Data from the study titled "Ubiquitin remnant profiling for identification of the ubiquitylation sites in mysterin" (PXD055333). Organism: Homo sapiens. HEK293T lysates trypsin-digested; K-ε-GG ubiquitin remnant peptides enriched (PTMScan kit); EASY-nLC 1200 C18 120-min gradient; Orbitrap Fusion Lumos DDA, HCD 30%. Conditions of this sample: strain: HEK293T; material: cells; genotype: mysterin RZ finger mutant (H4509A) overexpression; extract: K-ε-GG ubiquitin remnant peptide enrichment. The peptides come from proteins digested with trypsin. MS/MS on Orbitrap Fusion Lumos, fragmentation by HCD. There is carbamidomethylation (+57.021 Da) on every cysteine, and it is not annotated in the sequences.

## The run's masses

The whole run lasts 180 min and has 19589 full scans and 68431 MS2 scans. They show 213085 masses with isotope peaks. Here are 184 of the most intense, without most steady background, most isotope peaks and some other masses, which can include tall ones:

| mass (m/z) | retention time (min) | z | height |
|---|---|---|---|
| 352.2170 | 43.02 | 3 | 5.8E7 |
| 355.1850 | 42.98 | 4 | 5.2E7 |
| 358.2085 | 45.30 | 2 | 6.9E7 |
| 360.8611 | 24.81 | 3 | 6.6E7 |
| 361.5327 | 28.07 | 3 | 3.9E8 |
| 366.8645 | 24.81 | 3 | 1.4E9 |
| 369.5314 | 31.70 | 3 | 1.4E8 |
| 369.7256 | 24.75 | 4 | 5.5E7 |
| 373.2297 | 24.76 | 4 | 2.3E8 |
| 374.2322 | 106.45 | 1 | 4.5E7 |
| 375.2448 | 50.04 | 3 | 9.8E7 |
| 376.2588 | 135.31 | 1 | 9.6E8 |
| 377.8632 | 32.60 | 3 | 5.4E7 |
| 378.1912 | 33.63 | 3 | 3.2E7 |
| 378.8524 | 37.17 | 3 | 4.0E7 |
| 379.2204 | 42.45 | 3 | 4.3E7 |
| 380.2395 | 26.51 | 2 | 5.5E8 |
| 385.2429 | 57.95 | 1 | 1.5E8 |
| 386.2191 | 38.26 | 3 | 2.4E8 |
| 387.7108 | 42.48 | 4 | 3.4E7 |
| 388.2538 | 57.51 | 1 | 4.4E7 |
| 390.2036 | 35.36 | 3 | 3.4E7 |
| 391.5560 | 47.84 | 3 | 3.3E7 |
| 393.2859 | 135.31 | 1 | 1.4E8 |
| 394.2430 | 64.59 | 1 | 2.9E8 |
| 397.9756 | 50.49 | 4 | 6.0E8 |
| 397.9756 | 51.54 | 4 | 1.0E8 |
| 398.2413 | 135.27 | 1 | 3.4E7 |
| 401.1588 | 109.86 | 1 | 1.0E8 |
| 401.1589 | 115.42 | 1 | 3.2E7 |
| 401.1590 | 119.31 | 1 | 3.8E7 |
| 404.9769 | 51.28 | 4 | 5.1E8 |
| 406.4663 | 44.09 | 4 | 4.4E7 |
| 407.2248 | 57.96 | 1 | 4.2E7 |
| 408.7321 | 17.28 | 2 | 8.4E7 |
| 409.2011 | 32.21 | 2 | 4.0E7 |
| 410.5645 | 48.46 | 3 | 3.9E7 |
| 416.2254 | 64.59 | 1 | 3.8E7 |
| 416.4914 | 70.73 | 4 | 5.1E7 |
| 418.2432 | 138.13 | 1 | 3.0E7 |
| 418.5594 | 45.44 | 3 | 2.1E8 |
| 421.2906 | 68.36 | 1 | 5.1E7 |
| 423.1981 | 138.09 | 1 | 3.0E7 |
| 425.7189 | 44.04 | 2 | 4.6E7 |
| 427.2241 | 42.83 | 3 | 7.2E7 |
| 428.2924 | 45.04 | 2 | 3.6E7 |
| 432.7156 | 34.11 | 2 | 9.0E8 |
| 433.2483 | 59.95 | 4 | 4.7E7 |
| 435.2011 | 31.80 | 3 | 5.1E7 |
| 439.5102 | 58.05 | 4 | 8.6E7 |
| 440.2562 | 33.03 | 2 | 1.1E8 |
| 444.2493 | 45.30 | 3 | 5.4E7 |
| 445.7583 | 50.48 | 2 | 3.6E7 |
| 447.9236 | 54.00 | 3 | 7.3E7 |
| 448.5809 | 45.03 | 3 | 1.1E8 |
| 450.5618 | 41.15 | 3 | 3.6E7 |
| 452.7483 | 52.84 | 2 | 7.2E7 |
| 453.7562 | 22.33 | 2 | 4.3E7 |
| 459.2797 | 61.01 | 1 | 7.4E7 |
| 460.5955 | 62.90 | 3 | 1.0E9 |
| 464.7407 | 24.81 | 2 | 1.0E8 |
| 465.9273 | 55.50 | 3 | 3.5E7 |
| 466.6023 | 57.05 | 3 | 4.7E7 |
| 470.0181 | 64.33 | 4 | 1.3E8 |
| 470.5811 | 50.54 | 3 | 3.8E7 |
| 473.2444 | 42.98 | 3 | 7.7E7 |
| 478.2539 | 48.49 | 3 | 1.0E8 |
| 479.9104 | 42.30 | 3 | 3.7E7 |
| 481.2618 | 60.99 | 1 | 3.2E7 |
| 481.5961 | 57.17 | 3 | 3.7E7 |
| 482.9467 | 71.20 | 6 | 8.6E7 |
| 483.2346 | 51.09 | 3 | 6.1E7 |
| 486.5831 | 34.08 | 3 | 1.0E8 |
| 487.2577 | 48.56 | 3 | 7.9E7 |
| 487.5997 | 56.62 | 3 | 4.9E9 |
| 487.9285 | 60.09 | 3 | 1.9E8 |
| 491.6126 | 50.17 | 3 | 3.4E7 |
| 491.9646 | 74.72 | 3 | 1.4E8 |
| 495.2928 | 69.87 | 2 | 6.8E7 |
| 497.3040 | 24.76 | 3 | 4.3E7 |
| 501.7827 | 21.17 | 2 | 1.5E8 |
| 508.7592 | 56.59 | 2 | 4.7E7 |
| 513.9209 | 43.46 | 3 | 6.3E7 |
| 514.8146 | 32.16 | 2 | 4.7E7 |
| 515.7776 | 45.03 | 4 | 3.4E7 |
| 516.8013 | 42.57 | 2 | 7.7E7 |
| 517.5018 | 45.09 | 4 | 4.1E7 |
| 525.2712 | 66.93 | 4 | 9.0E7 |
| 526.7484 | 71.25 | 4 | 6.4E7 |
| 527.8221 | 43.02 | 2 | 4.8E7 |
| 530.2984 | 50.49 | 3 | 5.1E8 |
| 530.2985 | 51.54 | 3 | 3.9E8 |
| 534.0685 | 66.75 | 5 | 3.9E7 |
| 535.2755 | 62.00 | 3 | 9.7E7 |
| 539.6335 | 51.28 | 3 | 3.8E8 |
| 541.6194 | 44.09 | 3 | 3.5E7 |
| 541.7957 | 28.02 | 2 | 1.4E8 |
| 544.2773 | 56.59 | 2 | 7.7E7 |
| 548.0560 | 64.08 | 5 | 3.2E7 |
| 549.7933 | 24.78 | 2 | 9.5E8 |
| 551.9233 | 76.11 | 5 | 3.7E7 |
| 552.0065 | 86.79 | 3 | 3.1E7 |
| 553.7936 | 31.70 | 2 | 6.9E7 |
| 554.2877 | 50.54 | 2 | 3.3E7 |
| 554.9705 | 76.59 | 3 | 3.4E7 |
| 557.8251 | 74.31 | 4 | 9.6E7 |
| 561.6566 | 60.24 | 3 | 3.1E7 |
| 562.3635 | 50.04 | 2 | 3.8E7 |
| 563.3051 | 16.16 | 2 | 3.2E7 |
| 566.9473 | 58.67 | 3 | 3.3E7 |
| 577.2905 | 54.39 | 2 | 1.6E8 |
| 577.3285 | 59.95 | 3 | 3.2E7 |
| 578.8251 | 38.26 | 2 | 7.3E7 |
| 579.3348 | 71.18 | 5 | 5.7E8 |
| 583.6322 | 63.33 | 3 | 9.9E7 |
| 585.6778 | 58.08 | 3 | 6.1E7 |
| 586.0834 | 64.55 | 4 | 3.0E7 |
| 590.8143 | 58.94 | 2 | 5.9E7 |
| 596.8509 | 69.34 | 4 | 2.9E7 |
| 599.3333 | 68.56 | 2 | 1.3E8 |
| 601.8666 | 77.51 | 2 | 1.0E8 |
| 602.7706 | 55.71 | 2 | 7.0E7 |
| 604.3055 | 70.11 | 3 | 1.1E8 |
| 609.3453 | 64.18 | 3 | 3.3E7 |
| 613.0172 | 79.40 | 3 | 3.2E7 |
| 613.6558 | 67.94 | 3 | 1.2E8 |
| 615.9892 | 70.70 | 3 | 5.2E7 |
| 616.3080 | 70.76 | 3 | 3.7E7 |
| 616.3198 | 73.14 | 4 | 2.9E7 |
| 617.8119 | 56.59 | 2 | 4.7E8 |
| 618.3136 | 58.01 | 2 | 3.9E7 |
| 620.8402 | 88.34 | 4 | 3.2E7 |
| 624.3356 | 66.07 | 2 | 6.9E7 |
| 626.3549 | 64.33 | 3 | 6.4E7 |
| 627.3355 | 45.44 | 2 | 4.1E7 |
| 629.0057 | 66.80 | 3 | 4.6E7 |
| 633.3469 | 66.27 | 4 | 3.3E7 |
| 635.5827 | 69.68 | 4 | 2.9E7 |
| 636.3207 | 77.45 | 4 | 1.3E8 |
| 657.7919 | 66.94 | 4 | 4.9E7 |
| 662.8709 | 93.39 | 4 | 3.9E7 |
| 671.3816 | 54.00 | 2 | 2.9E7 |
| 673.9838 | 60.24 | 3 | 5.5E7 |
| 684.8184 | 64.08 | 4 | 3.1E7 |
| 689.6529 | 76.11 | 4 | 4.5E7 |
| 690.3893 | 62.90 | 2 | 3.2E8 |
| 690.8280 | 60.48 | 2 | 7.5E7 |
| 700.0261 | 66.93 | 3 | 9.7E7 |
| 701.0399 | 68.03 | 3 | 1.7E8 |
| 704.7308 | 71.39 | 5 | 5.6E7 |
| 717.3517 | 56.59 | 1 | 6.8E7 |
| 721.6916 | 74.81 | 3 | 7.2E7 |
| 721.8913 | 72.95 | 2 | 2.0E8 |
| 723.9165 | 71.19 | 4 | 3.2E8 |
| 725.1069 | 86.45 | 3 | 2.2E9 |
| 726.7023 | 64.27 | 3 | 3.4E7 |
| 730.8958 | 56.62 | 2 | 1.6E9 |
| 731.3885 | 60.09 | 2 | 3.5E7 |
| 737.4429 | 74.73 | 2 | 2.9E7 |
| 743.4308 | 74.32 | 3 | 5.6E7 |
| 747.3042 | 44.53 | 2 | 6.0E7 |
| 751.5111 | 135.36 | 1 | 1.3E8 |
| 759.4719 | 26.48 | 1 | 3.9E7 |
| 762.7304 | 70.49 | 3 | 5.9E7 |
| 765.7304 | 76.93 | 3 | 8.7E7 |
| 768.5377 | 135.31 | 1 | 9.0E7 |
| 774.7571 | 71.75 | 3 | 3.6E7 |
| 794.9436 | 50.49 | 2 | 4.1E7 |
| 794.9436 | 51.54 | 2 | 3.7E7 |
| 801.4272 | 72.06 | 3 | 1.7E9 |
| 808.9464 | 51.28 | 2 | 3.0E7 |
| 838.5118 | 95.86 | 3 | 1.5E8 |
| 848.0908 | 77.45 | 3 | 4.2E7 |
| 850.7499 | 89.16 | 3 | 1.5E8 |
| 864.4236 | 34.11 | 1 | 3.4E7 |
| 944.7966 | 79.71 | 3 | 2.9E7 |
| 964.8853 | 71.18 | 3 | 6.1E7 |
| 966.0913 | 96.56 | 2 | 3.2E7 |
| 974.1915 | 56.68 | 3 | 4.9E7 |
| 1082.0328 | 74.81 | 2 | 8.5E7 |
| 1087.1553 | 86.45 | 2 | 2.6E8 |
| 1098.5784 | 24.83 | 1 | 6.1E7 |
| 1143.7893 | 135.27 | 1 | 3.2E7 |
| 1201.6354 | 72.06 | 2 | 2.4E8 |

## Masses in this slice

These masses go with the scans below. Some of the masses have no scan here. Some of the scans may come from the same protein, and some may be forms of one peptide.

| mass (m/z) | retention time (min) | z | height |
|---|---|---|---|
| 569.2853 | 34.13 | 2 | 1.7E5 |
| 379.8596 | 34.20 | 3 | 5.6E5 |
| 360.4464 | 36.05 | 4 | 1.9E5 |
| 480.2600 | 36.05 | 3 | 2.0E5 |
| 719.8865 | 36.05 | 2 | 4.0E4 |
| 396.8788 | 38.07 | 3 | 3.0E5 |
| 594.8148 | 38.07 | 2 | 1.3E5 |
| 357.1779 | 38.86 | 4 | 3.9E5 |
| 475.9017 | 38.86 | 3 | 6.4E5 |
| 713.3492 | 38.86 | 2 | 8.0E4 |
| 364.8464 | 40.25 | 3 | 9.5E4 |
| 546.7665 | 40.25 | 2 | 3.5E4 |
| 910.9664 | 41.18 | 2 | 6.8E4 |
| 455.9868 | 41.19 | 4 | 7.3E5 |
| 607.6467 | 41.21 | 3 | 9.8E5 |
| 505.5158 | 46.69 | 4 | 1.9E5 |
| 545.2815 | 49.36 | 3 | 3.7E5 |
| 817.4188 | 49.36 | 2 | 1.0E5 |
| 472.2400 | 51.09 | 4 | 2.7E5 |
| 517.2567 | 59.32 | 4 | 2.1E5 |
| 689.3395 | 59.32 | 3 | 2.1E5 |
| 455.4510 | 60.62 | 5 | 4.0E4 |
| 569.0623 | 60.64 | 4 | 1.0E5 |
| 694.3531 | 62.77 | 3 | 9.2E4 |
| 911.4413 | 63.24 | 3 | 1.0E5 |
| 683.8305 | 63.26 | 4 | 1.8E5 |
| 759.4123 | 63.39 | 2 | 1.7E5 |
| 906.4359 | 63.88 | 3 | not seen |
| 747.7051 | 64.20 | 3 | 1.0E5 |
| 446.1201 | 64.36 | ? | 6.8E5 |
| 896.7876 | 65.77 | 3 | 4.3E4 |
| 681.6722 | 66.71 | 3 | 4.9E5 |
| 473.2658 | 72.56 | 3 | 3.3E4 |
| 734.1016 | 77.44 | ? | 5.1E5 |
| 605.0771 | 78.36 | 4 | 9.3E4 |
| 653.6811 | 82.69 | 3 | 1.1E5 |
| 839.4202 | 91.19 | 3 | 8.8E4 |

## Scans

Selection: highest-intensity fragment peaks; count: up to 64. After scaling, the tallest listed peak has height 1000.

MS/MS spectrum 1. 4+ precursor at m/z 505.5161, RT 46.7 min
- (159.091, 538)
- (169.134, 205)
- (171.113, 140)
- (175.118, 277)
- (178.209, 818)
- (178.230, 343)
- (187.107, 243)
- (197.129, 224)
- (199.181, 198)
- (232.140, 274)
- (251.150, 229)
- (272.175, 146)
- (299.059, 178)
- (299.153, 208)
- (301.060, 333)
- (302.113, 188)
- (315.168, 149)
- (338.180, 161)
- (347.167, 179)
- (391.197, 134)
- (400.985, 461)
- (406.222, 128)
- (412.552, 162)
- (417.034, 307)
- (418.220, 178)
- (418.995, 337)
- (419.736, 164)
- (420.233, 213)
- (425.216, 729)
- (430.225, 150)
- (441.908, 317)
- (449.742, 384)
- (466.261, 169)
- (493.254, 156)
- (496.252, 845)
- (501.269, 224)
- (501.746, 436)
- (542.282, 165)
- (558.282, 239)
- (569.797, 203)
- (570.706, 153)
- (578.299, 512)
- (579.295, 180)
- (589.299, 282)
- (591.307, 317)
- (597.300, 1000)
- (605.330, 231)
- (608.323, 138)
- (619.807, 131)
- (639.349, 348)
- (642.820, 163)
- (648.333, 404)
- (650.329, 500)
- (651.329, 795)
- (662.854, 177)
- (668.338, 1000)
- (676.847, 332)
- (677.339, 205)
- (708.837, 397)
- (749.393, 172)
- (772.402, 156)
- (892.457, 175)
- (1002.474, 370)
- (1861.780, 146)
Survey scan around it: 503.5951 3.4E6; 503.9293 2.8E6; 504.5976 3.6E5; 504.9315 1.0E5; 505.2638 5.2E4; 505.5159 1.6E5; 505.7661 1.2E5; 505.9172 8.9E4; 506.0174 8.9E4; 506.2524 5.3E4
Proposed peptide: GIGKDHAK(gg)FSPVATASYR
Confidence: 0.65
Alternative assignments: GIGK(gg)DHAKFSPVATASYR (prob. 0.30)
Same sequence; the site is what is uncertain.
Source protein: DNA-directed RNA polymerases I and III subunit RPAC1 (POLR1C, O15160)
Annotated peaks under the best match:
- (159.091, 538) <?>
- (169.134, 205) <?>
- (171.113, 140) <b2>
- (175.118, 277) <y1>
- (178.209, 818) <?>
- (178.230, 343) <?>
- (187.107, 243) <?>
- (197.129, 224) <?>
- (199.181, 198) <?>
- (232.140, 274) <?>
- (251.150, 229) <?>
- (272.175, 146) <?>
- (299.059, 178) <?>
- (299.153, 208) <y5++>
- (301.060, 333) <?>
- (302.113, 188) <?>
- (315.168, 149) <?>
- (338.180, 161) <y2>
- (347.167, 179) <?>
- (391.197, 134) <?>
- (400.985, 461) <?>
- (406.222, 128) <?>
- (412.552, 162) <?>
- (417.034, 307) <?>
- (418.220, 178) <b11+++>
- (418.995, 337) <?>
- (419.736, 164) <?>
- (420.233, 213) <?>
- (425.216, 729) <y3>
- (430.225, 150) <?>
- (441.908, 317) <?>
- (449.742, 384) <?>
- (466.261, 169) <?>
- (493.254, 156) <?>
- (496.252, 845) <y4>
- (501.269, 224) <?>
- (501.746, 436) <?>
- (542.282, 165) <?>
- (558.282, 239) <?>
- (569.797, 203) <?>
- (570.706, 153) <?>
- (578.299, 512) <b10++>
- (579.295, 180) <y5-H2O>
- (589.299, 282) <?>
- (591.307, 317) <?>
- (597.300, 1000) <y5>
- (605.330, 231) <?>
- (608.323, 138) <b6>
- (619.807, 131) <?>
- (639.349, 348) <?>
- (642.820, 163) <?>
- (648.333, 404) <?>
- (650.329, 500) <y6-H2O>
- (651.329, 795) <?>
- (662.854, 177) <?>
- (668.338, 1000) <y6>
- (676.847, 332) <?>
- (677.339, 205) <?>
- (708.837, 397) <?>
- (749.393, 172) <y7-H2O>
- (772.402, 156) <?>
- (892.457, 175) <?>
- (1002.474, 370) <?>
- (1861.780, 146) <?>

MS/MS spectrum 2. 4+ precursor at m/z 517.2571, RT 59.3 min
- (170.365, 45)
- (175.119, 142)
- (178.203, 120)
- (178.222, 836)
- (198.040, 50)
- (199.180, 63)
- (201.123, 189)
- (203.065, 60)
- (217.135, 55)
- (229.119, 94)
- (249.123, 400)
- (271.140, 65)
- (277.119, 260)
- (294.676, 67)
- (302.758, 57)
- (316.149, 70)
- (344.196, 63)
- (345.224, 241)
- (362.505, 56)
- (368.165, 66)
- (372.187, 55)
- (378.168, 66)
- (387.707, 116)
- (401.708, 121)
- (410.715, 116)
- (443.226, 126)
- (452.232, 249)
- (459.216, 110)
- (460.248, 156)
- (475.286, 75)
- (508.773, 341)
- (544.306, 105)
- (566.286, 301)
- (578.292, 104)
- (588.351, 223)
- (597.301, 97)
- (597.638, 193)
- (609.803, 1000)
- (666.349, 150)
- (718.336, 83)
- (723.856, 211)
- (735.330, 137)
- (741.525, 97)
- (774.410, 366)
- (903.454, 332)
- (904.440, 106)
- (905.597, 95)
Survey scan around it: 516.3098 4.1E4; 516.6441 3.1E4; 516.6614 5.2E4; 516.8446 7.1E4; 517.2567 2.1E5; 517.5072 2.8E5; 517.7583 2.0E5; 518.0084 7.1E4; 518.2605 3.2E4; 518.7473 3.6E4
Proposed peptide: FETK(gg)DISDIEGEKDGIR
Confidence: 0.99
Source protein: Hexokinase-2 (HK2, P52789)
Annotated peaks:
- (170.365, 45) <?>
- (175.119, 142) <y1>
- (178.203, 120) <?>
- (178.222, 836) <?>
- (198.040, 50) <?>
- (199.180, 63) <?>
- (201.123, 189) <int IS>
- (203.065, 60) <int SD>
- (217.135, 55) <?>
- (229.119, 94) <int DI>
- (249.123, 400) <a2>
- (271.140, 65) <?>
- (277.119, 260) <b2>
- (294.676, 67) <y5++>
- (302.758, 57) <?>
- (316.149, 70) <int DIS>
- (344.196, 63) <?>
- (345.224, 241) <y3>
- (362.505, 56) <?>
- (368.165, 66) <b5++>
- (372.187, 55) <?>
- (378.168, 66) <b3>
- (387.707, 116) <y7++>
- (401.708, 121) <?>
- (410.715, 116) <?>
- (443.226, 126) <y4-NH3>
- (452.232, 249) <y8++>
- (459.216, 110) <b7-H2O++>
- (460.248, 156) <y4>
- (475.286, 75) <?>
- (508.773, 341) <y9++>
- (544.306, 105) <?>
- (566.286, 301) <y10++>
- (578.292, 104) <?>
- (588.351, 223) <y5>
- (597.301, 97) <y15+++>
- (597.638, 193) <y15+++ 13C>
- (609.803, 1000) <y11++>
- (666.349, 150) <y12++>
- (718.336, 83) <?>
- (723.856, 211) <y13++>
- (735.330, 137) <b5>
- (741.525, 97) <?>
- (774.410, 366) <y7>
- (903.454, 332) <y8>
- (904.440, 106) <?>
- (905.597, 95) <?>

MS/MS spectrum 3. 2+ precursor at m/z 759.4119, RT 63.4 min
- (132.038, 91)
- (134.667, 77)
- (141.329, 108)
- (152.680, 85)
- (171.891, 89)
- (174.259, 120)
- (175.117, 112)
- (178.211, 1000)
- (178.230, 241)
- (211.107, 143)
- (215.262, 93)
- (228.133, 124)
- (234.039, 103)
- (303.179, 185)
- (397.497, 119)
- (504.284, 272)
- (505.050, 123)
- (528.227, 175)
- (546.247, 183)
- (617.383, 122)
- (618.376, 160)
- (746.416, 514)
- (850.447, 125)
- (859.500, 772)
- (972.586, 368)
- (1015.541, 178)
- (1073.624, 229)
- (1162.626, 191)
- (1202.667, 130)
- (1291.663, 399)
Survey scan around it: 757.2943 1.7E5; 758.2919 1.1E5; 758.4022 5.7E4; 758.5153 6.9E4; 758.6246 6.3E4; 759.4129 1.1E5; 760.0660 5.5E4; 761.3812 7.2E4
Proposed peptide: LSDETLLEISK(gg)R
Confidence: 0.99
Source protein: Hexokinase-2 (HK2, P52789)
Annotated peaks:
- (132.038, 91) <?>
- (134.667, 77) <?>
- (141.329, 108) <?>
- (152.680, 85) <?>
- (171.891, 89) <?>
- (174.259, 120) <?>
- (175.117, 112) <y1>
- (178.211, 1000) <?>
- (178.230, 241) <?>
- (211.107, 143) <?>
- (215.262, 93) <?>
- (228.133, 124) <?>
- (234.039, 103) <?>
- (303.179, 185) <?>
- (397.497, 119) <?>
- (504.284, 272) <y3>
- (505.050, 123) <?>
- (528.227, 175) <b5-H2O>
- (546.247, 183) <b5>
- (617.383, 122) <y4>
- (618.376, 160) <?>
- (746.416, 514) <y5>
- (850.447, 125) <?>
- (859.500, 772) <y6>
- (972.586, 368) <y7>
- (1015.541, 178) <?>
- (1073.624, 229) <y8>
- (1162.626, 191) <?>
- (1202.667, 130) <y9>
- (1291.663, 399) <?>

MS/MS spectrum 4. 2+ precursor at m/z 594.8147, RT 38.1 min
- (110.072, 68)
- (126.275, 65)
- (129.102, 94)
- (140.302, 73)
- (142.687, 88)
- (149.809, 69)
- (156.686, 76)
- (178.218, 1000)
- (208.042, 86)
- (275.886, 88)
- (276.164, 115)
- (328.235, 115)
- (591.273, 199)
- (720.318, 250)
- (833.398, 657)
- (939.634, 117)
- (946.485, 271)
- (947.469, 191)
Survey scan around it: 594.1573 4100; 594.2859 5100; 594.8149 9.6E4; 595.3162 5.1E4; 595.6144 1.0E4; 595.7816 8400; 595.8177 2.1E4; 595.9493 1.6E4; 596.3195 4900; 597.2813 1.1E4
Proposed peptide: K(gg)LLEGEETR
Confidence: 0.99
Source protein: Neurofilament medium polypeptide (NEFM, P07197) (or a close relative)
Annotated peaks:
- (110.072, 68) <?>
- (126.275, 65) <?>
- (129.102, 94) <?>
- (140.302, 73) <?>
- (142.687, 88) <?>
- (149.809, 69) <?>
- (156.686, 76) <?>
- (178.218, 1000) <?>
- (208.042, 86) <?>
- (275.886, 88) <?>
- (276.164, 115) <y2>
- (328.235, 115) <a2>
- (591.273, 199) <y5>
- (720.318, 250) <y6>
- (833.398, 657) <y7>
- (939.634, 117) <?>
- (946.485, 271) <y8>
- (947.469, 191) <?>

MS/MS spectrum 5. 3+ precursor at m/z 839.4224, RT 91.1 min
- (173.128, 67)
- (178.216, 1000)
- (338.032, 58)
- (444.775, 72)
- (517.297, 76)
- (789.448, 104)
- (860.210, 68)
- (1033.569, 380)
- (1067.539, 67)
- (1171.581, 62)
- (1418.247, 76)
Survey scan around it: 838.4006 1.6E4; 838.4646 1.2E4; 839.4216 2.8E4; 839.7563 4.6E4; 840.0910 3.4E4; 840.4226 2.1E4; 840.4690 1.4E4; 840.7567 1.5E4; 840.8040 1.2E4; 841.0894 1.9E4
Proposed peptide: SLMYSAQK(gg)TMDLPFLEASTLR
Confidence: 0.60
Source protein: 1-phosphatidylinositol 4,5-bisphosphate phosphodiesterase gamma-1 (PLCG1, P19174), if the peptide is right
Annotated peaks:
- (173.128, 67) <a2>
- (178.216, 1000) <?>
- (338.032, 58) <?>
- (444.775, 72) <?>
- (517.297, 76) <y9++>
- (789.448, 104) <y7>
- (860.210, 68) <?>
- (1033.569, 380) <y9>
- (1067.539, 67) <?>
- (1171.581, 62) <b20++>
- (1418.247, 76) <?>

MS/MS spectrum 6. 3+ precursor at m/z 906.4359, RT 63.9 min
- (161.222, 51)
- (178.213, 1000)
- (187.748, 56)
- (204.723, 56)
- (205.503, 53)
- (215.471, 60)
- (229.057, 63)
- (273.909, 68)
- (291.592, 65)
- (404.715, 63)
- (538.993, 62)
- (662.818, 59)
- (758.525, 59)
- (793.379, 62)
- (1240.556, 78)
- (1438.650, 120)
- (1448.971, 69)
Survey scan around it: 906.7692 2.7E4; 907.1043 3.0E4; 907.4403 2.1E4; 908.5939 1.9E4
Proposed peptide: ETHASAPVK(gg)MLPTYVCATPDGTEK
Confidence: 0.60
Source protein: Hexokinase-2 (HK2, P52789), if the peptide is right
Annotated peaks:
- (161.222, 51) <?>
- (178.213, 1000) <?>
- (187.748, 56) <?>
- (204.723, 56) <?>
- (205.503, 53) <?>
- (215.471, 60) <?>
- (229.057, 63) <?>
- (273.909, 68) <?>
- (291.592, 65) <?>
- (404.715, 63) <?>
- (538.993, 62) <?>
- (662.818, 59) <?>
- (758.525, 59) <?>
- (793.379, 62) <b8>
- (1240.556, 78) <y11>
- (1438.650, 120) <y13>
- (1448.971, 69) <?>

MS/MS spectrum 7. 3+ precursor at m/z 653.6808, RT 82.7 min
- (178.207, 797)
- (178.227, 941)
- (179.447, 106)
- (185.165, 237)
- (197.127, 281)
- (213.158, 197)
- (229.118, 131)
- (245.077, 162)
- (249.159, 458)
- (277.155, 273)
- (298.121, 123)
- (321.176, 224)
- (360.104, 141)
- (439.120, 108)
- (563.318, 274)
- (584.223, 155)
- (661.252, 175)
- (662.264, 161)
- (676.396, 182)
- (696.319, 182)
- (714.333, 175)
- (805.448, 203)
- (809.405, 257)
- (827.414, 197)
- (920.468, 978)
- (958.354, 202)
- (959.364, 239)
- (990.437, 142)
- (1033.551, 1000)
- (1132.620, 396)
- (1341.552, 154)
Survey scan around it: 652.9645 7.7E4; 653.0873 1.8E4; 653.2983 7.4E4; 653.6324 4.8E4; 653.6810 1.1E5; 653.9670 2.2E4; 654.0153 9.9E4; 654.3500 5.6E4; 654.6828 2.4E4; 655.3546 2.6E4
Proposed peptide: QLDEDLLVLDELK(gg)SSK
Confidence: 0.99
Source protein: Zinc finger MYM-type protein 2 (ZMYM2, Q9UBW7)
Annotated peaks:
- (178.207, 797) <?>
- (178.227, 941) <?>
- (179.447, 106) <?>
- (185.165, 237) <int LV-CO>
- (197.127, 281) <?>
- (213.158, 197) <int LV>
- (229.118, 131) <int LD>
- (245.077, 162) <int DE>
- (249.159, 458) <?>
- (277.155, 273) <?>
- (298.121, 123) <?>
- (321.176, 224) <y3>
- (360.104, 141) <int DED>
- (439.120, 108) <?>
- (563.318, 274) <y4>
- (584.223, 155) <b5-NH3>
- (661.252, 175) <?>
- (662.264, 161) <?>
- (676.396, 182) <y5>
- (696.319, 182) <b6-H2O>
- (714.333, 175) <b6>
- (805.448, 203) <y6>
- (809.405, 257) <b7-H2O>
- (827.414, 197) <b7>
- (920.468, 978) <y7>
- (958.354, 202) <?>
- (959.364, 239) <?>
- (990.437, 142) <?>
- (1033.551, 1000) <y8>
- (1132.620, 396) <y9>
- (1341.552, 154) <?>

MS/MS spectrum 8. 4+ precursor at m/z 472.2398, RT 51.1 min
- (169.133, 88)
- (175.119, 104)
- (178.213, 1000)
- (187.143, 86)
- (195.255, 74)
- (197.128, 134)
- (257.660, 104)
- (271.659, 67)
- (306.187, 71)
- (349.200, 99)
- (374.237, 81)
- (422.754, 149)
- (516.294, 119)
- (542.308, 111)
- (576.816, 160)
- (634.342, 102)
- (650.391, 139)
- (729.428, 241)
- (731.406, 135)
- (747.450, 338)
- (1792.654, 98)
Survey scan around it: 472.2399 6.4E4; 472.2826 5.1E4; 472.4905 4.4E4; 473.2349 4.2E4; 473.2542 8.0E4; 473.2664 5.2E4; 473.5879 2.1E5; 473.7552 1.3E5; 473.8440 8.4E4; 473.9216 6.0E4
Proposed peptide: no peptide assigned

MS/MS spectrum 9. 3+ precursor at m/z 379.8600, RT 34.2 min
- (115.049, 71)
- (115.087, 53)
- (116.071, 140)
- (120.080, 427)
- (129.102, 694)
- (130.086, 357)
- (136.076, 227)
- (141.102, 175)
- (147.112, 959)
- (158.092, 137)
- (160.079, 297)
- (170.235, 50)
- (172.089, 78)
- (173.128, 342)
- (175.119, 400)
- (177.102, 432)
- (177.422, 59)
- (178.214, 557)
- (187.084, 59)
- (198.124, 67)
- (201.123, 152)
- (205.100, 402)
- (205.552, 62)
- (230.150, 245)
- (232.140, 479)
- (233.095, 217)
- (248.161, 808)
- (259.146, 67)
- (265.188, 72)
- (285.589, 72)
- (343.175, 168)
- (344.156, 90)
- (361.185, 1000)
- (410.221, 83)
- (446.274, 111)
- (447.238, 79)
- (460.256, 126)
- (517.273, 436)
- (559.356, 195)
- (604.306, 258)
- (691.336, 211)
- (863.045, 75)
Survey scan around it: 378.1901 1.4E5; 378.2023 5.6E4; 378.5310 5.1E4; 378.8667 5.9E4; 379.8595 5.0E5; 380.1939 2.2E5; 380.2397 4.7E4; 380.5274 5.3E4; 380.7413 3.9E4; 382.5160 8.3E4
Proposed peptide: GFK(gg)SSGVEGR
Confidence: 0.99
Source protein: Hexokinase-2 (HK2, P52789)
Annotated peaks:
- (115.049, 71) <?>
- (115.087, 53) <?>
- (116.071, 140) <?>
- (120.080, 427) <imm(F)>
- (129.102, 694) <?>
- (130.086, 357) <?>
- (136.076, 227) <?>
- (141.102, 175) <?>
- (147.112, 959) <?>
- (158.092, 137) <y1-NH3>
- (160.079, 297) <?>
- (170.235, 50) <?>
- (172.089, 78) <y3-H2O++>
- (173.128, 342) <?>
- (175.119, 400) <y1>
- (177.102, 432) <a2>
- (177.422, 59) <?>
- (178.214, 557) <?>
- (187.084, 59) <b2-H2O>
- (198.124, 67) <?>
- (201.123, 152) <?>
- (205.100, 402) <b2>
- (205.552, 62) <?>
- (230.150, 245) <?>
- (232.140, 479) <y2>
- (233.095, 217) <?>
- (248.161, 808) <?>
- (259.146, 67) <?>
- (265.188, 72) <?>
- (285.589, 72) <?>
- (343.175, 168) <y3-H2O>
- (344.156, 90) <y3-NH3>
- (361.185, 1000) <y3>
- (410.221, 83) <?>
- (446.274, 111) <?>
- (447.238, 79) <b3>
- (460.256, 126) <y4>
- (517.273, 436) <y5>
- (559.356, 195) <?>
- (604.306, 258) <y6>
- (691.336, 211) <y7>
- (863.045, 75) <?>

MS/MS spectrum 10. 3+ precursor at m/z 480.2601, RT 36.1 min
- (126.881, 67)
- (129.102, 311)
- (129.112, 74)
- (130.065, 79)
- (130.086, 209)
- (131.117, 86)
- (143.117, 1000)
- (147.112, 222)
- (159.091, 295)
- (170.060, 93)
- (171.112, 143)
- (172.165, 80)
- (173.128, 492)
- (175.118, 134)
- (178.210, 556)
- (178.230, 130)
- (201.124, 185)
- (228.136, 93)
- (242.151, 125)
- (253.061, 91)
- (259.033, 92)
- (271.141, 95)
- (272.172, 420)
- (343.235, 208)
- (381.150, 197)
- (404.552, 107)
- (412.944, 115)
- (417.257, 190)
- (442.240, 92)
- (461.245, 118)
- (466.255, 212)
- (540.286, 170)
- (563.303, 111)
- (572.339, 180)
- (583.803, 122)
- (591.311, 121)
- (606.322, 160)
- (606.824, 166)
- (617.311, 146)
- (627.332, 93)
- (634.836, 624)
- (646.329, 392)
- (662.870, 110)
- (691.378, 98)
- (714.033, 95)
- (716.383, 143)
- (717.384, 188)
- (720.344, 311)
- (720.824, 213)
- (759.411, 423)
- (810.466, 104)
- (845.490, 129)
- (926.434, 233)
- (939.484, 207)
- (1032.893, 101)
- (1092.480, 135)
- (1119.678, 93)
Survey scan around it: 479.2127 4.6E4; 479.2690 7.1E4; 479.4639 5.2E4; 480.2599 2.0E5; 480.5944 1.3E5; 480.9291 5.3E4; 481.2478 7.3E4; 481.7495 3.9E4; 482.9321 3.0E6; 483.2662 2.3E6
Proposed peptide: GLSK(gg)ETHASAPVK
Confidence: 0.99
Source protein: Hexokinase-2 (HK2, P52789)
Annotated peaks:
- (126.881, 67) <?>
- (129.102, 311) <y1-H2O>
- (129.112, 74) <?>
- (130.065, 79) <?>
- (130.086, 209) <y1-NH3>
- (131.117, 86) <?>
- (143.117, 1000) <a2>
- (147.112, 222) <y1>
- (159.091, 295) <?>
- (170.060, 93) <?>
- (171.112, 143) <b2>
- (172.165, 80) <?>
- (173.128, 492) <?>
- (175.118, 134) <?>
- (178.210, 556) <?>
- (178.230, 130) <?>
- (201.124, 185) <?>
- (228.136, 93) <?>
- (242.151, 125) <y5-H2O++>
- (253.061, 91) <?>
- (259.033, 92) <?>
- (271.141, 95) <?>
- (272.172, 420) <?>
- (343.235, 208) <y3>
- (381.150, 197) <?>
- (404.552, 107) <?>
- (412.944, 115) <?>
- (417.257, 190) <?>
- (442.240, 92) <?>
- (461.245, 118) <y9-H2O++>
- (466.255, 212) <?>
- (540.286, 170) <?>
- (563.303, 111) <?>
- (572.339, 180) <y6>
- (583.803, 122) <?>
- (591.311, 121) <y10++>
- (606.322, 160) <?>
- (606.824, 166) <?>
- (617.311, 146) <?>
- (627.332, 93) <?>
- (634.836, 624) <y11++>
- (646.329, 392) <?>
- (662.870, 110) <?>
- (691.378, 98) <y12++>
- (714.033, 95) <?>
- (716.383, 143) <?>
- (717.384, 188) <?>
- (720.344, 311) <?>
- (720.824, 213) <?>
- (759.411, 423) <?>
- (810.466, 104) <?>
- (845.490, 129) <?>
- (926.434, 233) <?>
- (939.484, 207) <y9>
- (1032.893, 101) <?>
- (1092.480, 135) <?>
- (1119.678, 93) <?>

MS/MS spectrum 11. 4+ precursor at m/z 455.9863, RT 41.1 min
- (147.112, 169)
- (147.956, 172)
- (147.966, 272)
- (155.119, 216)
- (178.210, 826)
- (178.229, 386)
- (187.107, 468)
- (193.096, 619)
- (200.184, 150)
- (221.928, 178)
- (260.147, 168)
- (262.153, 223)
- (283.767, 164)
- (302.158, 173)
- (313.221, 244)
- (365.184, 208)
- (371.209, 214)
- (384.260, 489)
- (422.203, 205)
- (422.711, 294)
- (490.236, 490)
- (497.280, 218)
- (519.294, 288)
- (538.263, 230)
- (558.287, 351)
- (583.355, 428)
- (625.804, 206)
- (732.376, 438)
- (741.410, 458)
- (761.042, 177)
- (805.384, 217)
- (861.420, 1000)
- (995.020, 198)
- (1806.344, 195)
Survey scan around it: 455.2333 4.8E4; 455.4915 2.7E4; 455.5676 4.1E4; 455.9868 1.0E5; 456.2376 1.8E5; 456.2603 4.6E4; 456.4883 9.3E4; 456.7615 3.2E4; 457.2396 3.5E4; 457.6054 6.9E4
Proposed peptide: KALAAAGYDVEK(gg)NNSR
Confidence: 0.99
Source protein: Histone H1.2 (H1-2, P16403) (or a close relative)
Annotated peaks:
- (147.112, 169) <?>
- (147.956, 172) <?>
- (147.966, 272) <?>
- (155.119, 216) <?>
- (178.210, 826) <?>
- (178.229, 386) <?>
- (187.107, 468) <?>
- (193.096, 619) <?>
- (200.184, 150) <?>
- (221.928, 178) <?>
- (260.147, 168) <?>
- (262.153, 223) <y2>
- (283.767, 164) <?>
- (302.158, 173) <?>
- (313.221, 244) <b3>
- (365.184, 208) <?>
- (371.209, 214) <?>
- (384.260, 489) <b4>
- (422.203, 205) <y6-H2O++>
- (422.711, 294) <b9-NH3++>
- (490.236, 490) <y4>
- (497.280, 218) <?>
- (519.294, 288) <?>
- (538.263, 230) <y8++>
- (558.287, 351) <?>
- (583.355, 428) <b7>
- (625.804, 206) <?>
- (732.376, 438) <y5>
- (741.410, 458) <?>
- (761.042, 177) <?>
- (805.384, 217) <?>
- (861.420, 1000) <y6>
- (995.020, 198) <?>
- (1806.344, 195) <?>

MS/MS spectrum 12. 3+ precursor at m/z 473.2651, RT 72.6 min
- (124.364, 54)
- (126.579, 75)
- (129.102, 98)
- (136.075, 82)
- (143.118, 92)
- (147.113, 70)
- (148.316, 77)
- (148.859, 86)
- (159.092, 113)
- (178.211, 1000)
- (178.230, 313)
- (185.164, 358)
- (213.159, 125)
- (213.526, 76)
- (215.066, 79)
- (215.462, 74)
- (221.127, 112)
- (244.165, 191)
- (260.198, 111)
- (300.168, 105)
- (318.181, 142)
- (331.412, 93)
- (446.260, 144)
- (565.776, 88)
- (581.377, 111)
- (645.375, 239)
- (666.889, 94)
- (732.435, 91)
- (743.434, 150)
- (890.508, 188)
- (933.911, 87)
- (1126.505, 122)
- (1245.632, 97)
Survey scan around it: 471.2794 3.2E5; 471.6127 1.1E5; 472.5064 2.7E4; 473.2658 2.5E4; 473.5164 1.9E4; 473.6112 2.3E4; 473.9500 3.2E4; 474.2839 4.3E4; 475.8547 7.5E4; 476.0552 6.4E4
Proposed peptide: unknown

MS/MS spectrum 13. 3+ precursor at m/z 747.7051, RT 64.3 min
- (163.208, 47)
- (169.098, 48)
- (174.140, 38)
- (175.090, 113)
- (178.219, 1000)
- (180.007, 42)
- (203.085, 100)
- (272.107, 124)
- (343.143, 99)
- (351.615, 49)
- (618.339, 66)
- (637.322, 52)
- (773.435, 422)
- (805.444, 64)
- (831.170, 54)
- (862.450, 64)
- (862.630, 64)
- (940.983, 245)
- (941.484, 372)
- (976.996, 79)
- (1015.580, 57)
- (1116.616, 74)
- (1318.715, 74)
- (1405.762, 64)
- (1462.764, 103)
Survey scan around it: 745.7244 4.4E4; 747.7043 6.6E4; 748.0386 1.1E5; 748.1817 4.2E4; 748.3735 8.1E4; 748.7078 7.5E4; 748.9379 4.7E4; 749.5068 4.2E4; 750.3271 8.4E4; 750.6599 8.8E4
Proposed peptide: MASAPASYGSTTTK(gg)PMGLLSR
Confidence: 0.90
Source protein: Sec1 family domain-containing protein 1 (SCFD1, Q8WVM8)
Annotated peaks:
- (163.208, 47) <?>
- (169.098, 48) <int AP>
- (174.140, 38) <?>
- (175.090, 113) <a2>
- (178.219, 1000) <?>
- (180.007, 42) <?>
- (203.085, 100) <b2>
- (272.107, 124) <b3-H2O>
- (343.143, 99) <b4-H2O>
- (351.615, 49) <?>
- (618.339, 66) <?>
- (637.322, 52) <?>
- (773.435, 422) <y7>
- (805.444, 64) <?>
- (831.170, 54) <?>
- (862.450, 64) <?>
- (862.630, 64) <?>
- (940.983, 245) <y17++>
- (941.484, 372) <y17++ 13C>
- (976.996, 79) <?>
- (1015.580, 57) <y8>
- (1116.616, 74) <y9>
- (1318.715, 74) <y11>
- (1405.762, 64) <y12>
- (1462.764, 103) <y13>

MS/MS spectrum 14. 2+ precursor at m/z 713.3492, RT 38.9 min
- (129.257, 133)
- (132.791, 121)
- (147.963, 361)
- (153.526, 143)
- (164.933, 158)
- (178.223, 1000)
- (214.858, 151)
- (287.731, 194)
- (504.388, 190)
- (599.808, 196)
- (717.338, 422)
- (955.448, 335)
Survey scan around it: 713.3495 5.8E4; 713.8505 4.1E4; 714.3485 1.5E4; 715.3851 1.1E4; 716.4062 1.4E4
Proposed peptide: DLK(gg)THPEVCGR
Confidence: 0.60
Source protein: TRAF-type zinc finger domain-containing protein 1 (TRAFD1, O14545), if the peptide is right
Annotated peaks:
- (129.257, 133) <?>
- (132.791, 121) <?>
- (147.963, 361) <?>
- (153.526, 143) <?>
- (164.933, 158) <?>
- (178.223, 1000) <?>
- (214.858, 151) <?>
- (287.731, 194) <?>
- (504.388, 190) <?>
- (599.808, 196) <?>
- (717.338, 422) <y6>
- (955.448, 335) <y8>

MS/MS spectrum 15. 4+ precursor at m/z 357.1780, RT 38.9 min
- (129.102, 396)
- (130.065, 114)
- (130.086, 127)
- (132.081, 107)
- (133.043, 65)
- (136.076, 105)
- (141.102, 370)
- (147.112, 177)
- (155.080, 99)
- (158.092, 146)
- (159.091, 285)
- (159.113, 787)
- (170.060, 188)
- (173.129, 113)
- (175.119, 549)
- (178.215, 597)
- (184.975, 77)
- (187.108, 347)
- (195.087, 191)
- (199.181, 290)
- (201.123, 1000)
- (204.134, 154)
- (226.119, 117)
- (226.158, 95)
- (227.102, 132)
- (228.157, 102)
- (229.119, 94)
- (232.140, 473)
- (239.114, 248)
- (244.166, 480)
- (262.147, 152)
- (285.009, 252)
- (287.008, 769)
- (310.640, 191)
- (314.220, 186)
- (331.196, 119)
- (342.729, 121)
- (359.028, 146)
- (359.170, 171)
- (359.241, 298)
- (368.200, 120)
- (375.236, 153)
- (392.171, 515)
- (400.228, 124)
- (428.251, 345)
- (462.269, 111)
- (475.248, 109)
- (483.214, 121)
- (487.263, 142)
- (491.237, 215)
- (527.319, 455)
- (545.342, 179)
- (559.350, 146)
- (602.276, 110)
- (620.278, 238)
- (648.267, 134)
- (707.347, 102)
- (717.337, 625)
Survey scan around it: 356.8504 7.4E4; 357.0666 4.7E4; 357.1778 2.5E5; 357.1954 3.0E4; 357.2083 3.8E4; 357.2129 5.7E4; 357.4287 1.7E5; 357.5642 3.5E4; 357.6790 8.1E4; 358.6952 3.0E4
Proposed peptide: DLK(gg)THPEVCGR
Confidence: 0.99
Source protein: TRAF-type zinc finger domain-containing protein 1 (TRAFD1, O14545)
Annotated peaks:
- (129.102, 396) <?>
- (130.065, 114) <?>
- (130.086, 127) <?>
- (132.081, 107) <?>
- (133.043, 65) <imm(C(cam))>
- (136.076, 105) <?>
- (141.102, 370) <?>
- (147.112, 177) <?>
- (155.080, 99) <?>
- (158.092, 146) <y1-NH3>
- (159.091, 285) <?>
- (159.113, 787) <?>
- (170.060, 188) <?>
- (173.129, 113) <?>
- (175.119, 549) <y1>
- (178.215, 597) <?>
- (184.975, 77) <?>
- (187.108, 347) <?>
- (195.087, 191) <?>
- (199.181, 290) <?>
- (201.123, 1000) <a2>
- (204.134, 154) <?>
- (226.119, 117) <?>
- (226.158, 95) <?>
- (227.102, 132) <?>
- (228.157, 102) <?>
- (229.119, 94) <b2>
- (232.140, 473) <y2>
- (239.114, 248) <?>
- (244.166, 480) <?>
- (262.147, 152) <?>
- (285.009, 252) <?>
- (287.008, 769) <?>
- (310.640, 191) <y5++>
- (314.220, 186) <?>
- (331.196, 119) <?>
- (342.729, 121) <?>
- (359.028, 146) <?>
- (359.170, 171) <y6++>
- (359.241, 298) <?>
- (368.200, 120) <?>
- (375.236, 153) <?>
- (392.171, 515) <y3>
- (400.228, 124) <?>
- (428.251, 345) <?>
- (462.269, 111) <?>
- (475.248, 109) <?>
- (483.214, 121) <?>
- (487.263, 142) <?>
- (491.237, 215) <y4>
- (527.319, 455) <?>
- (545.342, 179) <?>
- (559.350, 146) <?>
- (602.276, 110) <y5-H2O>
- (620.278, 238) <y5>
- (648.267, 134) <?>
- (707.347, 102) <?>
- (717.337, 625) <y6>

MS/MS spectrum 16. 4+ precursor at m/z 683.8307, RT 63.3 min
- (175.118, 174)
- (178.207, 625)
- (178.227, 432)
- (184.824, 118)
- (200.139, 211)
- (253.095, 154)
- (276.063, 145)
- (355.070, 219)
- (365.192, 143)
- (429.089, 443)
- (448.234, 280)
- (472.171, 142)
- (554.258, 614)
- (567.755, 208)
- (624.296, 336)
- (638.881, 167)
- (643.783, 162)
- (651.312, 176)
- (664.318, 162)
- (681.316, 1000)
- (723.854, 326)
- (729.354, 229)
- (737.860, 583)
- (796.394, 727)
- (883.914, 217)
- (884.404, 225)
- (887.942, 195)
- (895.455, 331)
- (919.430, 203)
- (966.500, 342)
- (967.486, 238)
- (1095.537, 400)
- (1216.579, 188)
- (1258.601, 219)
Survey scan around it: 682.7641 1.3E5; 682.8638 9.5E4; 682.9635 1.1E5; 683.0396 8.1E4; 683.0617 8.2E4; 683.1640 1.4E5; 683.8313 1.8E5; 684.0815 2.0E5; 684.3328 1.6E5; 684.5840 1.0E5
Proposed peptide: NLHDALSGHTSNNIYEAVK(gg)YSER
Confidence: 0.90
Source protein: Elongator complex protein 3 (ELP3, Q9H9T3)
Annotated peaks:
- (175.118, 174) <y1>
- (178.207, 625) <?>
- (178.227, 432) <?>
- (184.824, 118) <?>
- (200.139, 211) <a2>
- (253.095, 154) <int HD>
- (276.063, 145) <?>
- (355.070, 219) <?>
- (365.192, 143) <b3>
- (429.089, 443) <?>
- (448.234, 280) <y6++>
- (472.171, 142) <?>
- (554.258, 614) <y4>
- (567.755, 208) <?>
- (624.296, 336) <b12++>
- (638.881, 167) <?>
- (643.783, 162) <?>
- (651.312, 176) <?>
- (664.318, 162) <?>
- (681.316, 1000) <b13++>
- (723.854, 326) <?>
- (729.354, 229) <b14-NH3++>
- (737.860, 583) <b14++>
- (796.394, 727) <y5>
- (883.914, 217) <b16++>
- (884.404, 225) <?>
- (887.942, 195) <?>
- (895.455, 331) <y6>
- (919.430, 203) <b17++>
- (966.500, 342) <y7>
- (967.486, 238) <?>
- (1095.537, 400) <y8>
- (1216.579, 188) <?>
- (1258.601, 219) <y9>

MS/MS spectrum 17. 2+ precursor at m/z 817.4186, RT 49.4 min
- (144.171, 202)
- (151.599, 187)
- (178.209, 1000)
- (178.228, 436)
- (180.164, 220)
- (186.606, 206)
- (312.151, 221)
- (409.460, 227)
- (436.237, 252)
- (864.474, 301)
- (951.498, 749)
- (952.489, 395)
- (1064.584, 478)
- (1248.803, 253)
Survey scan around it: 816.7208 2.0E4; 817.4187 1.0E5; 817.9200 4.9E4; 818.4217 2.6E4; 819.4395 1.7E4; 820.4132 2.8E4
Proposed peptide: SPEQQLSATQK(gg)FR
Confidence: 0.90
Source protein: Importin subunit alpha-5 (KPNA1, P52294)
Annotated peaks:
- (144.171, 202) <?>
- (151.599, 187) <?>
- (178.209, 1000) <?>
- (178.228, 436) <?>
- (180.164, 220) <?>
- (186.606, 206) <?>
- (312.151, 221) <?>
- (409.460, 227) <?>
- (436.237, 252) <?>
- (864.474, 301) <y6>
- (951.498, 749) <y7>
- (952.489, 395) <?>
- (1064.584, 478) <y8>
- (1248.803, 253) <?>

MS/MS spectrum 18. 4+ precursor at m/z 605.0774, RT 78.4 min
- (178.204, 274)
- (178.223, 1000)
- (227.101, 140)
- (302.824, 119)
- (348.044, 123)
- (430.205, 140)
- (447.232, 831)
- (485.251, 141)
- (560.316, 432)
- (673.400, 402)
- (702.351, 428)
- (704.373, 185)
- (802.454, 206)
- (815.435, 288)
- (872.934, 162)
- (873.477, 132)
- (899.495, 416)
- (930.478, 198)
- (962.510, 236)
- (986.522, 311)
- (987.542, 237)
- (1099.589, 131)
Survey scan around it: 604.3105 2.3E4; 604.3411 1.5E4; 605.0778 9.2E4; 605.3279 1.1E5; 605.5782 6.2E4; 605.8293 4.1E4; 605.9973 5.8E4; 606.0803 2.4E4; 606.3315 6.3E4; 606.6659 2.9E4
Proposed peptide: MAKEELLFGGK(gg)LSPELLNTGR
Confidence: 0.99
Source protein: Hexokinase-2 (HK2, P52789)
Annotated peaks:
- (178.204, 274) <?>
- (178.223, 1000) <?>
- (227.101, 140) <int PE>
- (302.824, 119) <?>
- (348.044, 123) <?>
- (430.205, 140) <y4-NH3>
- (447.232, 831) <y4>
- (485.251, 141) <y9-NH3++>
- (560.316, 432) <y5>
- (673.400, 402) <y6>
- (702.351, 428) <b6>
- (704.373, 185) <?>
- (802.454, 206) <?>
- (815.435, 288) <b7>
- (872.934, 162) <?>
- (873.477, 132) <?>
- (899.495, 416) <y8>
- (930.478, 198) <?>
- (962.510, 236) <b8>
- (986.522, 311) <y9>
- (987.542, 237) <?>
- (1099.589, 131) <?>

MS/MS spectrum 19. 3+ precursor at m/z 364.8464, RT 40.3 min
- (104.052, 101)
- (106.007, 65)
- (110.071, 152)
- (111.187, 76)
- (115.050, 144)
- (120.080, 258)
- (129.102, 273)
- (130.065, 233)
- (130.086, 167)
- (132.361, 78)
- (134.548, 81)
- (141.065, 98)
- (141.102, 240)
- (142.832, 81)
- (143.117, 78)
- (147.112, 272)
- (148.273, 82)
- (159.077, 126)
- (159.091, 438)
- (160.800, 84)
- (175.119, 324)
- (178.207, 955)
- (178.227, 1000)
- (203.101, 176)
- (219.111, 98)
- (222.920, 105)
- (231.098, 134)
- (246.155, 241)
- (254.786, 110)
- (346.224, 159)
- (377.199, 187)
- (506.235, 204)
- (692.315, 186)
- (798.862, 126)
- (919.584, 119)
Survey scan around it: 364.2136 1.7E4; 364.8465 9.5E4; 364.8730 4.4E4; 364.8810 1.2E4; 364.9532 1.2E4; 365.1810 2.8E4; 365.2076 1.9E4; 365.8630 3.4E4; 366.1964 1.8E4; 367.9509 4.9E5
Proposed peptide: GTK(gg)WEMAR
Confidence: 0.95
Source protein: Neurofilament medium polypeptide (NEFM, P07197)
Annotated peaks:
- (104.052, 101) <imm(M)>
- (106.007, 65) <?>
- (110.071, 152) <?>
- (111.187, 76) <?>
- (115.050, 144) <?>
- (120.080, 258) <?>
- (129.102, 273) <?>
- (130.065, 233) <?>
- (130.086, 167) <?>
- (132.361, 78) <?>
- (134.548, 81) <?>
- (141.065, 98) <b2-H2O>
- (141.102, 240) <?>
- (142.832, 81) <?>
- (143.117, 78) <?>
- (147.112, 272) <?>
- (148.273, 82) <?>
- (159.077, 126) <b2>
- (159.091, 438) <imm(W)>
- (160.800, 84) <?>
- (175.119, 324) <y1>
- (178.207, 955) <?>
- (178.227, 1000) <?>
- (203.101, 176) <?>
- (219.111, 98) <?>
- (222.920, 105) <?>
- (231.098, 134) <?>
- (246.155, 241) <y2>
- (254.786, 110) <?>
- (346.224, 159) <?>
- (377.199, 187) <y3>
- (506.235, 204) <y4>
- (692.315, 186) <y5>
- (798.862, 126) <?>
- (919.584, 119) <?>

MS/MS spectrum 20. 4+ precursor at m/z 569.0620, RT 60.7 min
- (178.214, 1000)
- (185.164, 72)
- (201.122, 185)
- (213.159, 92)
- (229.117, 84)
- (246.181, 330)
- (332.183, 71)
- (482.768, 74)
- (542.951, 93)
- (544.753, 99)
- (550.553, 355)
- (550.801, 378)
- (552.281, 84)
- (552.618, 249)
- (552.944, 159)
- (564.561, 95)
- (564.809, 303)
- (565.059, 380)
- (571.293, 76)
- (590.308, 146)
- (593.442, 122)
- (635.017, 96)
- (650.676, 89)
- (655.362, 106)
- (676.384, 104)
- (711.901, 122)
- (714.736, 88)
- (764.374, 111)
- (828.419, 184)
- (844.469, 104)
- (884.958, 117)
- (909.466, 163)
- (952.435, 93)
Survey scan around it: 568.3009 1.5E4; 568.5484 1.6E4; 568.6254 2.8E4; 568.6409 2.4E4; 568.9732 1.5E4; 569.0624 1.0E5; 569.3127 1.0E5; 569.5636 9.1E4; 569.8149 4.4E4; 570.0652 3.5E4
Proposed peptide: QK(gg)TLEHLQLSHDQLLEVK
Confidence: 0.90
Source protein: Hexokinase-2 (HK2, P52789)
Annotated peaks:
- (178.214, 1000) <?>
- (185.164, 72) <?>
- (201.122, 185) <?>
- (213.159, 92) <?>
- (229.117, 84) <?>
- (246.181, 330) <y2>
- (332.183, 71) <?>
- (482.768, 74) <b7++>
- (542.951, 93) <?>
- (544.753, 99) <?>
- (550.553, 355) <?>
- (550.801, 378) <?>
- (552.281, 84) <?>
- (552.618, 249) <?>
- (552.944, 159) <?>
- (564.561, 95) <parent-H2O++++>
- (564.809, 303) <parent-NH3++++>
- (565.059, 380) <parent-NH3++++ 13C>
- (571.293, 76) <?>
- (590.308, 146) <?>
- (593.442, 122) <?>
- (635.017, 96) <y16+++>
- (650.676, 89) <?>
- (655.362, 106) <y11++>
- (676.384, 104) <?>
- (711.901, 122) <y12++>
- (714.736, 88) <?>
- (764.374, 111) <b12-NH3++>
- (828.419, 184) <b13-NH3++>
- (844.469, 104) <y7>
- (884.958, 117) <b14-NH3++>
- (909.466, 163) <?>
- (952.435, 93) <?>

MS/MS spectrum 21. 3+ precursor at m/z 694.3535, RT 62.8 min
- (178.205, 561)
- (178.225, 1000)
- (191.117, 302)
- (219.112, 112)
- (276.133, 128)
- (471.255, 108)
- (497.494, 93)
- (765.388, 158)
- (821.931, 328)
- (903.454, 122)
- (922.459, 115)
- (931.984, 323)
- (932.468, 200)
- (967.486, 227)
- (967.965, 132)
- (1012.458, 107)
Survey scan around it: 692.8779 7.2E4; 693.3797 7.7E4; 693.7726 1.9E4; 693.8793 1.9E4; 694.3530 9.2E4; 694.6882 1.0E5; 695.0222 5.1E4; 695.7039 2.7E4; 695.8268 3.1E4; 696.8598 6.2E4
Proposed peptide: FAGYIEK(gg)VHYLEQQNK
Confidence: 0.85
Source protein: Neurofilament medium polypeptide (NEFM, P07197)
Annotated peaks:
- (178.205, 561) <?>
- (178.225, 1000) <?>
- (191.117, 302) <a2>
- (219.112, 112) <b2>
- (276.133, 128) <b3>
- (471.255, 108) <int EK(gg)V>
- (497.494, 93) <?>
- (765.388, 158) <y11++>
- (821.931, 328) <y12++>
- (903.454, 122) <y13++>
- (922.459, 115) <y7>
- (931.984, 323) <?>
- (932.468, 200) <?>
- (967.486, 227) <y15++>
- (967.965, 132) <b15++>
- (1012.458, 107) <?>

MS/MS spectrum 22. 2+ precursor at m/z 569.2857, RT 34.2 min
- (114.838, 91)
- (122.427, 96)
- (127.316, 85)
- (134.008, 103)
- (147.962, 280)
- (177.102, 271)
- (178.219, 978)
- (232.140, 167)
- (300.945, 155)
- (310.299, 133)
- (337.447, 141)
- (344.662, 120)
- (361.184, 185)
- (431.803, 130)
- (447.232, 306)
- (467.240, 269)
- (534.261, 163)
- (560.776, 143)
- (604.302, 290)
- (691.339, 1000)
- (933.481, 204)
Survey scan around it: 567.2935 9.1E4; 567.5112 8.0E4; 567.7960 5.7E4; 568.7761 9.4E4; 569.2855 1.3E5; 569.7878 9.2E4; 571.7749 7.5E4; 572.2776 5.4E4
Same neutral mass as scan 9, in a different charge state and at about the same time. Recurring here: that scan's b3, y2, y3, y6 and y7.
Proposed peptide: GFK(gg)SSGVEGR
Confidence: 0.99
Source protein: Hexokinase-2 (HK2, P52789)
Annotated peaks:
- (114.838, 91) <?>
- (122.427, 96) <?>
- (127.316, 85) <?>
- (134.008, 103) <?>
- (147.962, 280) <?>
- (177.102, 271) <a2>
- (178.219, 978) <?>
- (232.140, 167) <y2>
- (300.945, 155) <?>
- (310.299, 133) <?>
- (337.447, 141) <?>
- (344.662, 120) <?>
- (361.184, 185) <y3>
- (431.803, 130) <?>
- (447.232, 306) <b3>
- (467.240, 269) <y8++>
- (534.261, 163) <b4>
- (560.776, 143) <parent-NH3++>
- (604.302, 290) <y6>
- (691.339, 1000) <y7>
- (933.481, 204) <y8>

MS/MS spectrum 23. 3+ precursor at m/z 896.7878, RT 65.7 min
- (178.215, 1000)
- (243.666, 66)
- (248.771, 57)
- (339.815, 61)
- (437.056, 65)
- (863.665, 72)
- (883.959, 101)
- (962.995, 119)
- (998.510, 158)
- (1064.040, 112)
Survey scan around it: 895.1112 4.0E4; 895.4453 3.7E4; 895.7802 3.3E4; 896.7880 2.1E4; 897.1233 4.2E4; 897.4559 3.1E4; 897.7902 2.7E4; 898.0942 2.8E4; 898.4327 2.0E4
Proposed peptide: AFTK(gg)MASAPASYGSTTTKPMGLLSR
Confidence: 0.60
Source protein: Sec1 family domain-containing protein 1 (SCFD1, Q8WVM8), if the peptide is right
Annotated peaks:
- (178.215, 1000) <?>
- (243.666, 66) <?>
- (248.771, 57) <?>
- (339.815, 61) <?>
- (437.056, 65) <?>
- (863.665, 72) <?>
- (883.959, 101) <y17++>
- (962.995, 119) <y19++>
- (998.510, 158) <y20++>
- (1064.040, 112) <y21++>

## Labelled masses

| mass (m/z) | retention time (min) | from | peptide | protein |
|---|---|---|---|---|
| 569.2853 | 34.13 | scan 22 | GFK(gg)SSGVEGR | HK2 |
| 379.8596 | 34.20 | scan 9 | GFK(gg)SSGVEGR | HK2 |
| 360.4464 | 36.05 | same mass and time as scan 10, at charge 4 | GLSK(gg)ETHASAPVK | HK2 |
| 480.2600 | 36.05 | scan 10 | GLSK(gg)ETHASAPVK | HK2 |
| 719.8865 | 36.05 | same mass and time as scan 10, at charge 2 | GLSK(gg)ETHASAPVK | HK2 |
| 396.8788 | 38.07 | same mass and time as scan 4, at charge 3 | K(gg)LLEGEETR | NEFM (or a close relative) |
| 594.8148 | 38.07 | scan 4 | K(gg)LLEGEETR | NEFM (or a close relative) |
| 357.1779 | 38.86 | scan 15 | DLK(gg)THPEVCGR | TRAFD1 |
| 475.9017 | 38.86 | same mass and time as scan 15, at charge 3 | DLK(gg)THPEVCGR | TRAFD1 |
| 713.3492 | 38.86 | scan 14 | DLK(gg)THPEVCGR (uncertain) | TRAFD1, if the peptide is right |
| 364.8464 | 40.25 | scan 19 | GTK(gg)WEMAR | NEFM |
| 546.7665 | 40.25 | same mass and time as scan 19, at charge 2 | GTK(gg)WEMAR | NEFM |
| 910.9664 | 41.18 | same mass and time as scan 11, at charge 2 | KALAAAGYDVEK(gg)NNSR | H1-2 (or a close relative) |
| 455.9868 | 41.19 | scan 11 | KALAAAGYDVEK(gg)NNSR | H1-2 (or a close relative) |
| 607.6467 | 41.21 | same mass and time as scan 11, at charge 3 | KALAAAGYDVEK(gg)NNSR | H1-2 (or a close relative) |
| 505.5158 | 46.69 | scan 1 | GIGKDHAK(gg)FSPVATASYR (site uncertain) | POLR1C |
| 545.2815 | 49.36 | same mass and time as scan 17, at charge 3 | SPEQQLSATQK(gg)FR | KPNA1 |
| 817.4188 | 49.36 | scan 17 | SPEQQLSATQK(gg)FR | KPNA1 |
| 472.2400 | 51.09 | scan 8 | no label | - |
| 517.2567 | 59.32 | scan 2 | FETK(gg)DISDIEGEKDGIR | HK2 |
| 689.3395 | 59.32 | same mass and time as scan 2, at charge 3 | FETK(gg)DISDIEGEKDGIR | HK2 |
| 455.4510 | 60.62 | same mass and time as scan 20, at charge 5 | QK(gg)TLEHLQLSHDQLLEVK | HK2 |
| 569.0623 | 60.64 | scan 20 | QK(gg)TLEHLQLSHDQLLEVK | HK2 |
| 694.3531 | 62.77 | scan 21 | FAGYIEK(gg)VHYLEQQNK | NEFM |
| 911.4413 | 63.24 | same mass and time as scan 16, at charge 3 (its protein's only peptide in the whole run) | NLHDALSGHTSNNIYEAVK(gg)YSER | ELP3 (rests on one peptide) |
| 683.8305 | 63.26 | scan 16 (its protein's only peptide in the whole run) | NLHDALSGHTSNNIYEAVK(gg)YSER | ELP3 (rests on one peptide) |
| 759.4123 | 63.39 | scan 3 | LSDETLLEISK(gg)R | HK2 |
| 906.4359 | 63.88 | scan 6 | ETHASAPVK(gg)MLPTYVCATPDGTEK (uncertain) | HK2, if the peptide is right |
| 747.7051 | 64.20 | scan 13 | MASAPASYGSTTTK(gg)PMGLLSR | SCFD1 |
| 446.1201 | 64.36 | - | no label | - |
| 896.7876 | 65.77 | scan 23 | AFTK(gg)MASAPASYGSTTTKPMGLLSR (uncertain) | SCFD1, if the peptide is right |
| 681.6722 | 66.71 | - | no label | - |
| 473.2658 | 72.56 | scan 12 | no label | - |
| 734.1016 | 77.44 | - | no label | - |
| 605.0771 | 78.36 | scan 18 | MAKEELLFGGK(gg)LSPELLNTGR | HK2 |
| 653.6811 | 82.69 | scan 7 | QLDEDLLVLDELK(gg)SSK | ZMYM2 |
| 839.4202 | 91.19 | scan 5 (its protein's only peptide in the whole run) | SLMYSAQK(gg)TMDLPFLEASTLR (uncertain) | PLCG1, if the peptide is right (rests on one peptide) |

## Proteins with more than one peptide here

- Scans 2, 3, 9, 10, 18, 20 and 22: 6 peptides of Hexokinase-2 (HK2, P52789). These scans cover residues 31-42, 174-183, 313-350, 471-488 and 498-510 of its 917 residues. Scan 6 may belong here too.
- Scans 4, 19 and 21: 3 peptides of Neurofilament medium polypeptide (NEFM, P07197). These scans cover residues 112-127, 372-379 and 403-411 of its 916 residues. 1 of the peptides could also come from a close relative.